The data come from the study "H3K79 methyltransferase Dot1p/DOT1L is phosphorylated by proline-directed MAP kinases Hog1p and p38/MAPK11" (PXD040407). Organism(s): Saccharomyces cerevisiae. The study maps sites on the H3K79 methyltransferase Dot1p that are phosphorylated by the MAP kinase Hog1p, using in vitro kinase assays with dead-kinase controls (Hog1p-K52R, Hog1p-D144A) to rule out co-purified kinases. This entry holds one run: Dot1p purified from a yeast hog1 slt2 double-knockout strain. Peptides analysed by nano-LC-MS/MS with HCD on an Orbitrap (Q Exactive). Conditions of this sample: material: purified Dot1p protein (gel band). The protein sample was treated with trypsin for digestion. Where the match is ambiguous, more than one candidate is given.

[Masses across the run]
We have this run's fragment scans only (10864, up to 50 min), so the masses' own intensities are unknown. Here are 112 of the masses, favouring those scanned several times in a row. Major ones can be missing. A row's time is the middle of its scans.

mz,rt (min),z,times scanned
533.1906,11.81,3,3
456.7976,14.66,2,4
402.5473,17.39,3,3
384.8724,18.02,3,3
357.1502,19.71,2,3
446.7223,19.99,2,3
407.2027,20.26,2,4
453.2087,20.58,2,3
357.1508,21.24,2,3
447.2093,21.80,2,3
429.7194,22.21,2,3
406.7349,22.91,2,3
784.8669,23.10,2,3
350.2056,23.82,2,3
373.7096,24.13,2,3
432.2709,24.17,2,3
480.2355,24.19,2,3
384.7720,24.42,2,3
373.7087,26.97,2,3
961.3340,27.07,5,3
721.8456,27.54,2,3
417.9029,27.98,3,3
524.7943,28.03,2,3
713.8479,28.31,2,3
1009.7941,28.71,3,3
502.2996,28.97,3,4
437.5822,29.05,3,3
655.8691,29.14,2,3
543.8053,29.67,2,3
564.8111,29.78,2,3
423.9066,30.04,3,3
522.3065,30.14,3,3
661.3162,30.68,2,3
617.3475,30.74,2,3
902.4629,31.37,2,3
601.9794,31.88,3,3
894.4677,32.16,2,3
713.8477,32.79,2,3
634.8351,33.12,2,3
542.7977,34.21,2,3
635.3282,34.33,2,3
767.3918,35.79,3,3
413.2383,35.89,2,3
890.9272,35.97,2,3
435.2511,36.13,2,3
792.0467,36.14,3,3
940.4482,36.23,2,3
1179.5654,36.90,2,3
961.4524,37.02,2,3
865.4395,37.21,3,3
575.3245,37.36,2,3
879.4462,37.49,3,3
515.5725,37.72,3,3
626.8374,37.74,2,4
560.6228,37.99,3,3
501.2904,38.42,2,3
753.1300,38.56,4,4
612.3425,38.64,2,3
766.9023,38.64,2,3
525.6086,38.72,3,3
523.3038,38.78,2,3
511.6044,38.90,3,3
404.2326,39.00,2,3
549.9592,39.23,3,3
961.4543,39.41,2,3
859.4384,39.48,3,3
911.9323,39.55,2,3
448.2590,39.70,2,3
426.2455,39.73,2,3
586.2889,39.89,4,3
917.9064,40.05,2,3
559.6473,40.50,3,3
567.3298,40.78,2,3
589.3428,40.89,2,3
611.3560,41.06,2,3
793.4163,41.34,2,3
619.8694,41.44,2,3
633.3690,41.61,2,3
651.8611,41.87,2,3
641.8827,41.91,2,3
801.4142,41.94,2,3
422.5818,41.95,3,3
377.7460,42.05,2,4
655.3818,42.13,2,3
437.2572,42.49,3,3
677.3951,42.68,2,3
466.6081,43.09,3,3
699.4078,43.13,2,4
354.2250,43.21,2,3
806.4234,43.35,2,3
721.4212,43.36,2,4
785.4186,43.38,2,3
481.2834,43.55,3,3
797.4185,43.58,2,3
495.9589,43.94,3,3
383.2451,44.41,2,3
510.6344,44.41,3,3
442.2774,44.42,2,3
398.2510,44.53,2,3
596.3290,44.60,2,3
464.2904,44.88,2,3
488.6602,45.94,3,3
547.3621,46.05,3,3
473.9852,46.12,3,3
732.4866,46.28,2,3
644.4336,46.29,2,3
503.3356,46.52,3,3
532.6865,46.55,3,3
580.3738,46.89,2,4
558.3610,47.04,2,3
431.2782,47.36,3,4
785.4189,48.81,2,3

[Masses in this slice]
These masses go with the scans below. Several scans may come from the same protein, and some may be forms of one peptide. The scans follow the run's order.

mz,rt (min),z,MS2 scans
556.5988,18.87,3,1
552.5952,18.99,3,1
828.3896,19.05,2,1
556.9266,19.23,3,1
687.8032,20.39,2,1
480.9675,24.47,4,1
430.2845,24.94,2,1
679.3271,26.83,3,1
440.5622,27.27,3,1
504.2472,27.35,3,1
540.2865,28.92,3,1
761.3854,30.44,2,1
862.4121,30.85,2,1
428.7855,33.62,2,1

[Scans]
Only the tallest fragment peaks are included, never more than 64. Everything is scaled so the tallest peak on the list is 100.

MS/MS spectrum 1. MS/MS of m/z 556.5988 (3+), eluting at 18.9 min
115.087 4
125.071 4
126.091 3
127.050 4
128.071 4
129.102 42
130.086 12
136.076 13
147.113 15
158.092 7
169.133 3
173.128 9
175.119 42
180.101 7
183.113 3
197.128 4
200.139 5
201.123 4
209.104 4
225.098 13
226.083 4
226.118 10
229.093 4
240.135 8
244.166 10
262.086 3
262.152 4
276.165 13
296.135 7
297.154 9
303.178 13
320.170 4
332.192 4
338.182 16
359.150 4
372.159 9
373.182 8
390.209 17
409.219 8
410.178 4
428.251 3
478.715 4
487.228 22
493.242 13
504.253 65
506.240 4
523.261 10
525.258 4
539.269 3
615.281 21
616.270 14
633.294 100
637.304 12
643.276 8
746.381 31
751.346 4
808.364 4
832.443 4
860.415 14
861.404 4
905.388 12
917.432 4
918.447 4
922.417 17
Sequences that fit:
  ISHANNNGNIENNTR	secure, 99%
Ion assignments: y5 = 633.29, y4 = 504.25, y1 = 175.12, y6 = 746.38, y4-NH3 = 487.23, y5-H2O = 615.28, b9 = 922.42, y3 = 390.21, b3 = 338.18, y5-NH3 = 616.27, y7 = 860.42, y2 = 276.17, int(SH) = 225.10, b6 = 637.30, b9-NH3 = 905.39, b5 = 523.26, a2 = 173.13, b4 = 409.22, y3-NH3 = 373.18, y1-NH3 = 158.09, int(SHA) = 296.14, int(NN) = 229.09, b3-H2O = 320.17, b8 = 808.36, int(HA) = 209.10, b7 = 751.35, b2 = 201.12, y8 = 917.43, b5-NH3 = 506.24, int(SHAN) = 410.18, b2-H2O = 183.11

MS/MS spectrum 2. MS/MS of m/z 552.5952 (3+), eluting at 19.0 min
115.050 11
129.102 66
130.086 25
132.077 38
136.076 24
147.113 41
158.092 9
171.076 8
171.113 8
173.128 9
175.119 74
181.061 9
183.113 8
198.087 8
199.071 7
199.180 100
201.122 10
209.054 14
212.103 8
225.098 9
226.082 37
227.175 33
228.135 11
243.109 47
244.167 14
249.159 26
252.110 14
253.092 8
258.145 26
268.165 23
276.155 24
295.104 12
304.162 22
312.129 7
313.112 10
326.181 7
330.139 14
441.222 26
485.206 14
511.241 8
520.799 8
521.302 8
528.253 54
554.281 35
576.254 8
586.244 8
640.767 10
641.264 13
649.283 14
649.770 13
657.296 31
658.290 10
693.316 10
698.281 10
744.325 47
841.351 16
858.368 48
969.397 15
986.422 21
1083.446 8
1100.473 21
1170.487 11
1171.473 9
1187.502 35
Sequences that fit:
  ILNQSNQNSESHER	secure, 99%
Ion assignments: a2 = 199.18, y1 = 175.12, y4 = 528.25, y7 = 858.37, int(NQ) = 243.11, y6 = 744.33, y10 = 1187.50, b2 = 227.18, y5 = 657.30, y3 = 441.22, y2 = 304.16, y8 = 986.42, y9 = 1100.47, y7-NH3 = 841.35, y8-NH3 = 969.40, int(NQS) = 330.14, y8-NH3²⁺ = 485.21, y11-H2O²⁺ = 649.28, y11-NH3²⁺ = 649.77, y10-NH3 = 1170.49, int(LN) = 228.14, y11²⁺ = 658.29, y1-NH3 = 158.09, int(SH) = 225.10, y9-NH3 = 1083.45, int(NQS-H2O) = 312.13

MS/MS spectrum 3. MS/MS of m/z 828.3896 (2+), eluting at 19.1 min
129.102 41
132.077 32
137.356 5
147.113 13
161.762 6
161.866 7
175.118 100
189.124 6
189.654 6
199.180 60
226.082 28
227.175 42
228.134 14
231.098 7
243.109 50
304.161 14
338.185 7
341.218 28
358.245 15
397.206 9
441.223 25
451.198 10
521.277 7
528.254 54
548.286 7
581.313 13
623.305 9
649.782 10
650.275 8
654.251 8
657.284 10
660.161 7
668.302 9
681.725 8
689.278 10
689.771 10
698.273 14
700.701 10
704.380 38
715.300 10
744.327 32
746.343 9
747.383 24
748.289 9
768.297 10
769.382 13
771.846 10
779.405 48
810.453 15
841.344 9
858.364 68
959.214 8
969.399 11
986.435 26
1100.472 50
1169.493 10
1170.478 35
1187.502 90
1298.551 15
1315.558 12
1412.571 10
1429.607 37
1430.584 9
The same neutral mass as scan 2, in a different charge state and at about the same time. The peaks in common include that scan's y2, y3, y4, y6, y7, y8, y9 and y10.
Sequences that fit:
  ILNQSNQNSESHER	secure, 99%
Ion assignments: y1 = 175.12, y10 = 1187.50, y7 = 858.36, a2 = 199.18, y4 = 528.25, y9 = 1100.47, int(NQ) = 243.11, b2 = 227.18, y12 = 1429.61, y10-NH3 = 1170.48, y6 = 744.33, b3 = 341.22, y8 = 986.44, y3 = 441.22, y2 = 304.16, int(LN) = 228.13, y11 = 1315.56, y8-NH3 = 969.40, y12²⁺ = 715.30, y13²⁺ = 771.85, y10-H2O = 1169.49, y12-NH3 = 1412.57, y7-NH3 = 841.34, b12-NH3²⁺ = 668.30

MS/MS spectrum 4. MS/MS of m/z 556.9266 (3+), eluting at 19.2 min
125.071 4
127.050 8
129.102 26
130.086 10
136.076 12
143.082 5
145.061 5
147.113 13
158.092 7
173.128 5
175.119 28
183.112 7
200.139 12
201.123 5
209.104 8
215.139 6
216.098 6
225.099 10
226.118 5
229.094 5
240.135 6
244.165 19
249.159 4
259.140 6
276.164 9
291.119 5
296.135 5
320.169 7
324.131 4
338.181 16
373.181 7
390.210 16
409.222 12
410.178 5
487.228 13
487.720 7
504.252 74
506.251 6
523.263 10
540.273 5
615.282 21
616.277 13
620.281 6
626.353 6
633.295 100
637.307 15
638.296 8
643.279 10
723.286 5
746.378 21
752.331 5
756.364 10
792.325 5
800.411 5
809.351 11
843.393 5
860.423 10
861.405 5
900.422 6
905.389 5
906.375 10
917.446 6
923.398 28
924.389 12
Against scan 1, the neutral mass is about 0.98 Da heavier. Recurring here: scan 1's y1, y2, y3, y4, y5, y6, y7 and y8. Shifted by that mass: that scan's b7 to 752.33, b8 to 809.35, b9 to 923.40.
Sequences that fit:
  ISHANNN[Deamidated]GNIENNTR	probable, 90%
  ISHANN[Deamidated]NGNIENNTR	outside chance, 5%
Same sequence; the site is what is uncertain.
Ion assignments (top candidate): y5 = 633.30, y4 = 504.25, b9 = 923.40, y1 = 175.12, y5-H2O = 615.28, y6 = 746.38, y3 = 390.21, b3 = 338.18, b6 = 637.31, y4-NH3 = 487.23, y5-NH3 = 616.28, b4 = 409.22, b8 = 809.35, b5 = 523.26, y7 = 860.42, b9-NH3 = 906.38, int(SH) = 225.10, y2 = 276.16, int(HA) = 209.10, y1-NH3 = 158.09, b3-H2O = 320.17, y3-NH3 = 373.18, b2-H2O = 183.11, b6-NH3 = 620.28, y8-NH3 = 900.42, y8 = 917.45, y2-NH3 = 259.14, int(NT) = 216.10, int(SHA) = 296.14, a2 = 173.13, y7-NH3 = 843.39, b7 = 752.33, int(SHAN) = 410.18, int(NN) = 229.09, b9-H2O = 905.39, b8-NH3 = 792.33, b2 = 201.12

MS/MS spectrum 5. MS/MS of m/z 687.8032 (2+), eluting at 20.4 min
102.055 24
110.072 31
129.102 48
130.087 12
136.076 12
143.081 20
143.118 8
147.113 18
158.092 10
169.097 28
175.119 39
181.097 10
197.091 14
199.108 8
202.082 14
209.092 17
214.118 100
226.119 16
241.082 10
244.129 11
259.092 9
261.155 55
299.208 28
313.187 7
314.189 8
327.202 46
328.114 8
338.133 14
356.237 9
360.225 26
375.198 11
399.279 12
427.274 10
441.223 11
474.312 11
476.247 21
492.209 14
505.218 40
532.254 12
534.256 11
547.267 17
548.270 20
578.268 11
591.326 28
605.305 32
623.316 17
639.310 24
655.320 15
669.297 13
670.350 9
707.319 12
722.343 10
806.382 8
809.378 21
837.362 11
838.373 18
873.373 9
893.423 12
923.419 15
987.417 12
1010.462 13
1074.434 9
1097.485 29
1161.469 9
Sequences that fit:
  VNSSNSM[Oxidation]YTAER	secure, 99%
Ion assignments: b2 = 214.12, y1 = 175.12, y10-CH4SO = 1097.49, y5 = 639.31, imm E = 102.06, y4 = 476.25, y7-CH4SO = 809.38, y8-CH4SO = 923.42, b2-NH3 = 197.09, imm Y = 136.08, y8 = 987.42, y3 = 375.20, y1-NH3 = 158.09, y6-CH4SO = 722.34, y10 = 1161.47, y7 = 873.37, y9 = 1074.43

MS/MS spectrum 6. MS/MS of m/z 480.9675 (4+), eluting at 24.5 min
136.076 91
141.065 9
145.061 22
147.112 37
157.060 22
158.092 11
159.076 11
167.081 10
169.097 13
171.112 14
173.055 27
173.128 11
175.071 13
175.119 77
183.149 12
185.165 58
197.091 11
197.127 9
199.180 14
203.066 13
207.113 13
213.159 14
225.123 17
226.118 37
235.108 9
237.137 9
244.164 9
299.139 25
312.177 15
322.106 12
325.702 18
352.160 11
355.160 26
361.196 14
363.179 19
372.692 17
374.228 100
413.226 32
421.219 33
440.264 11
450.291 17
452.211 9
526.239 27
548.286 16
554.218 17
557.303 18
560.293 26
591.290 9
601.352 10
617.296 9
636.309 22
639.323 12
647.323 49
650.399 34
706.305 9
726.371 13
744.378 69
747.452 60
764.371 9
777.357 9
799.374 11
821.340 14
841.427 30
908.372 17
Sequences that fit:
  GDSDDVHPQEPPSFTHR	secure, 99%
Ion assignments: y1 = 175.12, y6 = 744.38, y5 = 647.32, y7²⁺ = 421.22, y3 = 413.23, y7 = 841.43, b2 = 173.06, int(PQE) = 355.16, y4 = 560.29, a2 = 145.06, int(HPQ) = 363.18, y6²⁺ = 372.69, y2 = 312.18, y6-H2O = 726.37, y1-NH3 = 158.09, int(DVH) = 352.16, int(PQEP) = 452.21

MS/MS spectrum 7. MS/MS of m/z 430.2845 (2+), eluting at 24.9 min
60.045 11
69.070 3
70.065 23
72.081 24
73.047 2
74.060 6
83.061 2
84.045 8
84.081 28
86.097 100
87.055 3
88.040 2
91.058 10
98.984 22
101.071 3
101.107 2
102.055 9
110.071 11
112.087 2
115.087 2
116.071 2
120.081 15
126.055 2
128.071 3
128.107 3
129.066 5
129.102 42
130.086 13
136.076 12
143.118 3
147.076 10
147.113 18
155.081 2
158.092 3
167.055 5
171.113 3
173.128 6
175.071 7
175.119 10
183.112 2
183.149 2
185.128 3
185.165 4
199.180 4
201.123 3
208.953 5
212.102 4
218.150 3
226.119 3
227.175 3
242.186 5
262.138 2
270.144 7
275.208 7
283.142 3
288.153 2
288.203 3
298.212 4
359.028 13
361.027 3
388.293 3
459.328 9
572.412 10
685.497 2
Sequences that fit:
  SSIIALKK	probable, 95%
Ion assignments: imm L/I = 86.10, y1-H2O = 129.10, imm K-NH3 = 84.08, y1 = 147.11, y1-NH3 = 130.09, a1 = 60.05, y5 = 572.41, a2 = 147.08, y4 = 459.33, y2 = 275.21, b2 = 175.07, b3-H2O = 270.14, int(IIA) = 298.21, y3 = 388.29, b3 = 288.15, y6 = 685.50, imm K = 101.11

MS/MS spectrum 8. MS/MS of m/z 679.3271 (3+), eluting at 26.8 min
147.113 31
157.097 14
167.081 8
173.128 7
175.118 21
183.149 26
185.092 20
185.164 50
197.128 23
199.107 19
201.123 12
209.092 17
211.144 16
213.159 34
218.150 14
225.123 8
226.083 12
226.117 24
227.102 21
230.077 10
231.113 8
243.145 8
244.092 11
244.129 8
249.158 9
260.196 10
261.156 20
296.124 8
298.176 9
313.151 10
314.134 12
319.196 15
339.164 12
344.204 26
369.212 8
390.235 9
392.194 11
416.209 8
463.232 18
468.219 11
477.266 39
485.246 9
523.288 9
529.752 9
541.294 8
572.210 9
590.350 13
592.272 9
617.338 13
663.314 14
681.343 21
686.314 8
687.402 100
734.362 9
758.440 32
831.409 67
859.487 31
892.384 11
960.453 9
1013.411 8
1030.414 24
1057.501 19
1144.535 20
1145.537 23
Sequences that fit:
  NKGNAGGSNDDFTAPISATAK	secure, 99%
Ion assignments: y7 = 687.40, y5 = 477.27, y8 = 758.44, y9 = 859.49, y1 = 147.11, y7²⁺ = 344.20, b11 = 1030.41, b2-NH3 = 226.12, y3 = 319.20, y2 = 218.15, y6 = 590.35, y2-NH3 = 201.12, b5-NH3 = 468.22, int(PIS) = 298.18, y4 = 390.24, b5 = 485.25, int(PISATA) = 541.29, b2 = 243.15, int(ATA) = 244.13, int(APIS) = 369.21, b8 = 686.31

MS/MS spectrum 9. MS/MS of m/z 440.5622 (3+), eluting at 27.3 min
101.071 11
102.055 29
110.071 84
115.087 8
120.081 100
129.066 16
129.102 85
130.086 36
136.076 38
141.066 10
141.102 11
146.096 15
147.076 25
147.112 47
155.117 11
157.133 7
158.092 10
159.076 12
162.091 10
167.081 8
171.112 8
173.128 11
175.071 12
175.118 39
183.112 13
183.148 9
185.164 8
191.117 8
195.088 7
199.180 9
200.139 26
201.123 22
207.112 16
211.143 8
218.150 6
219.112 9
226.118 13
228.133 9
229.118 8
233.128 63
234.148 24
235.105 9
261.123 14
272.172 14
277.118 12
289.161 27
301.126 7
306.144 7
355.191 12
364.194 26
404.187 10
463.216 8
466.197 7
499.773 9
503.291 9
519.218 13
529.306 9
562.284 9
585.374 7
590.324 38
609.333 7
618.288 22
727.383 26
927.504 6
Sequences that fit:
  SSFASLHSLQSR	secure, 99%
Ion assignments: imm F = 120.08, imm H = 110.07, y1 = 175.12, y5 = 590.32, y6²⁺ = 364.19, y6 = 727.38, a2 = 147.08, y6-H2O²⁺ = 355.19, b2 = 175.07, imm Q = 101.07, y1-NH3 = 158.09, y9²⁺ = 499.77, y4 = 503.29, int(SFA) = 306.14, y8 = 927.50

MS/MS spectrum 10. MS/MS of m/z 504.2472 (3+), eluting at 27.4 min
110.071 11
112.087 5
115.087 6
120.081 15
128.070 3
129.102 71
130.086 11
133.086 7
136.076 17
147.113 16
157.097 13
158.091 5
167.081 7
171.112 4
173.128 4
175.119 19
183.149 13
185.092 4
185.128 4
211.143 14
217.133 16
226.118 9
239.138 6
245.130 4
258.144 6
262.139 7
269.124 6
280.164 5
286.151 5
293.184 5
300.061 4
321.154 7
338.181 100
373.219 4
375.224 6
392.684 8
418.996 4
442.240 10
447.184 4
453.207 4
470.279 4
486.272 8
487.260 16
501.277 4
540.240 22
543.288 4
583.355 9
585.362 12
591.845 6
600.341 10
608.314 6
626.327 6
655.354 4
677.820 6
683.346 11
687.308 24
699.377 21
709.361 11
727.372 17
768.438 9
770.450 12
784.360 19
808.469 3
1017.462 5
Sequences that fit:
  GVERPSTPFSDYR	secure, 99%
Ion assignments: y2 = 338.18, a2 = 129.10, y5 = 687.31, y4 = 540.24, a7 = 699.38, y1 = 175.12, y6 = 784.36, b7 = 727.37, imm Y = 136.08, int(PF-CO) = 217.13, imm F = 120.08, b2 = 157.10, b7-H2O = 709.36, b4 = 442.24, y6²⁺ = 392.68, y2-NH3 = 321.15, int(PS-H2O) = 167.08, y11²⁺ = 677.82, b6-H2O = 608.31, a3 = 258.14, b6 = 626.33, int(ER) = 286.15, y1-NH3 = 158.09, imm R-NH3 = 112.09, int(PF) = 245.13, int(PS) = 185.09, int(PFSD) = 447.18, y3 = 453.21

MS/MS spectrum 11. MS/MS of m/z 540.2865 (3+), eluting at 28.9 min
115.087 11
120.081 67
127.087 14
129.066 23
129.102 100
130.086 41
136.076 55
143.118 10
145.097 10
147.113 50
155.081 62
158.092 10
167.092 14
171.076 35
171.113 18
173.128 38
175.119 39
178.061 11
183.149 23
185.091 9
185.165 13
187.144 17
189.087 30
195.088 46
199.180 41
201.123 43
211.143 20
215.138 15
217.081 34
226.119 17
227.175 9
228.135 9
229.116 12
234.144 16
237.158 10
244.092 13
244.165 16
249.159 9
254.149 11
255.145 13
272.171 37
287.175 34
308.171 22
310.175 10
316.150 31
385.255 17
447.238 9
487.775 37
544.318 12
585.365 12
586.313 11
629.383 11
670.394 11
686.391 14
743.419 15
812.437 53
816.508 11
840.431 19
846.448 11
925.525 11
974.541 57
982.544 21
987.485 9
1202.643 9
Sequences that fit:
  TDSIDIPVRQPYSK	probable, 90%
Ion assignments: y1-H2O = 129.10, y8 = 974.54, imm Y = 136.08, y1 = 147.11, y1-NH3 = 130.09, y8²⁺ = 487.78, b2 = 217.08, int(DSI) = 316.15, a2 = 189.09, y2 = 234.14, y9²⁺ = 544.32, y10 = 1202.64

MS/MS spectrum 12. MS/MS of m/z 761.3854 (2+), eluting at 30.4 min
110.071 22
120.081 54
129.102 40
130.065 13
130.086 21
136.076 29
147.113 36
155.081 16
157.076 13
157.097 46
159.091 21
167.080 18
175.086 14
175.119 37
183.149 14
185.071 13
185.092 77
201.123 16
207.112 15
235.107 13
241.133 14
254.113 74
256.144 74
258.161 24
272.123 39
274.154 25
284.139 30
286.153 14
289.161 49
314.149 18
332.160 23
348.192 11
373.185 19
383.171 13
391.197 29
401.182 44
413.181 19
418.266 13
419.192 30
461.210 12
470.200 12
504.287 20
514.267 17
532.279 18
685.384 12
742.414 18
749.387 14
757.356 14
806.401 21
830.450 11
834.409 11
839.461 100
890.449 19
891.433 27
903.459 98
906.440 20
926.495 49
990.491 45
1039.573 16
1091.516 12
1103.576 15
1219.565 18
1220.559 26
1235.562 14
Sequences that fit:
  SPSFLSPGPSM[Oxidation]ATVK	secure, 99%
Ion assignments: y9-CH4SO = 839.46, y9 = 903.46, b2 = 185.09, b3-H2O = 254.11, imm F = 120.08, y10-CH4SO = 926.50, a2 = 157.10, y10 = 990.49, b4-H2O = 401.18, y1-H2O = 129.10, b3 = 272.12, y1 = 147.11, b4 = 419.19, a4 = 391.20, int(PSF) = 332.16, y1-NH3 = 130.09, y8 = 806.40, b2-H2O = 167.08, int(PSF-H2O) = 314.15, b5 = 532.28, b5-H2O = 514.27, y11-CH4SO = 1039.57, y11 = 1103.58, y7 = 749.39, y4 = 418.27, y7-CH4SO = 685.38, int(SFL) = 348.19

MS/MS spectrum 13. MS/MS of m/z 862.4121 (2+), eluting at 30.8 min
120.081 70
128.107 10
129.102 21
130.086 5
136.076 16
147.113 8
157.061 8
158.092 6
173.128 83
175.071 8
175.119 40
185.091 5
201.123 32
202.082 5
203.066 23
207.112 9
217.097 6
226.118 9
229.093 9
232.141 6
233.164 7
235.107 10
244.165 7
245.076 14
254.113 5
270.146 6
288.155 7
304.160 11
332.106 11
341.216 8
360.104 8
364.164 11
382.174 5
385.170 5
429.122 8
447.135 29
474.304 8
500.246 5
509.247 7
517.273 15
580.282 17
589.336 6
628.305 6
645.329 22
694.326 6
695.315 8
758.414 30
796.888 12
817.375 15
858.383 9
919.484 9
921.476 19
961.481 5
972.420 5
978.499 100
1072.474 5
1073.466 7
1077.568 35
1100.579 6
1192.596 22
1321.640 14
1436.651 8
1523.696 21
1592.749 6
Sequences that fit:
  SISDEDVGYIQNVER	secure, 99%
Ion assignments: y8 = 978.50, a2 = 173.13, y1 = 175.12, y9 = 1077.57, b2 = 201.12, y6 = 758.41, int(SDED) = 447.14, int(SD) = 203.07, y5 = 645.33, y10 = 1192.60, y13 = 1523.70, y7 = 921.48, imm Y = 136.08, y4 = 517.27, y11 = 1321.64, int(DE) = 245.08, int(SDE) = 332.11, y2 = 304.16, y12 = 1436.65, int(DED) = 360.10, int(SD-CO) = 175.07, b3 = 288.16, y1-NH3 = 158.09, y5-NH3 = 628.31, b3-H2O = 270.15, y8-NH3 = 961.48, b4-H2O = 385.17, y4-NH3 = 500.25
Probably co-isolated: FSFINNVNKDNAM[Oxidation]TNYNAYNGR/3 at m/z 861.73, with y2 = 232.14, b2 = 235.11, b3 = 382.17, y4 = 509.25, y5 = 580.28, y6 = 694.33, y9 = 1072.47

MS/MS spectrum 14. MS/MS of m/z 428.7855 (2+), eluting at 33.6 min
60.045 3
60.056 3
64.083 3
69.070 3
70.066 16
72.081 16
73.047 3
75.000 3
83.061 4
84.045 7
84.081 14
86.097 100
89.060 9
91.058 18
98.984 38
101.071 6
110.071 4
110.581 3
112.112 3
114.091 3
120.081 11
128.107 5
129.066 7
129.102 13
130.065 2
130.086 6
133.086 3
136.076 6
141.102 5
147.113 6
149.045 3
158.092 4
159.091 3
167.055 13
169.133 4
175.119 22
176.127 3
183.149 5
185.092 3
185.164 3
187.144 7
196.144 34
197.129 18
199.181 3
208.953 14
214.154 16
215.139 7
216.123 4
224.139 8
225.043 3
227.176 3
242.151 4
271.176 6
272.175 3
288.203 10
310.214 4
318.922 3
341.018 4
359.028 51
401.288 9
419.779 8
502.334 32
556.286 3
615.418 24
Sequences that fit:
  QIITLLR	secure, 98%
Ion assignments: imm L/I = 86.10, y4 = 502.33, y5 = 615.42, y1 = 175.12, a2 = 214.15, y2 = 288.20, y3 = 401.29, b2-H2O = 224.14, prec-H2O²⁺ = 419.78, imm Q-NH3 = 84.05, y2-NH3 = 271.18, a1 = 101.07, b2 = 242.15, y1-NH3 = 158.09

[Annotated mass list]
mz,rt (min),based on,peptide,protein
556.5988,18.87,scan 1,ISHANNNGNIENNTR,SIP1
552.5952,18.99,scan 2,ILNQSNQNSESHER,SIP1
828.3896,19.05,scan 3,ILNQSNQNSESHER,SIP1
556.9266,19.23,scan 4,ISHANNN[Deamidated]GNIENNTR (site uncertain),SIP1
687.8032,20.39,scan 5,VNSSNSM[Oxidation]YTAER,SIP1
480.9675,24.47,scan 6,GDSDDVHPQEPPSFTHR,SIP1
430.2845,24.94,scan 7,SSIIALKK,SIP1
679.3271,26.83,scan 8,NKGNAGGSNDDFTAPISATAK,SIP1
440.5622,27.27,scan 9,SSFASLHSLQSR,SIP1
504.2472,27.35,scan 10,GVERPSTPFSDYR,SIP1
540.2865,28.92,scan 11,TDSIDIPVRQPYSK,SIP1
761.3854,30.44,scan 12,SPSFLSPGPSM[Oxidation]ATVK,SIP1
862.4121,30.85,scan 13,SISDEDVGYIQNVER,SOG2
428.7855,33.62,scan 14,QIITLLR,SOG2

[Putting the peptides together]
- Scans 1, 2, 3, 4, 5, 6, 7, 8, 9, 10, 11 and 12: 10 peptides of SNF1 protein kinase subunit beta-1 (SIP1, P32578). These scans cover residues 131-145, 181-188, 218-231, 297-344, 384-395, 611-623, 678-694 and 743-756 of its 815 residues.
- Scans 13 and 14: 2 peptides of Leucine-rich repeat-containing protein SOG2 (SOG2, Q08817). These scans cover residues 56-70 and 402-408 of its 791 residues.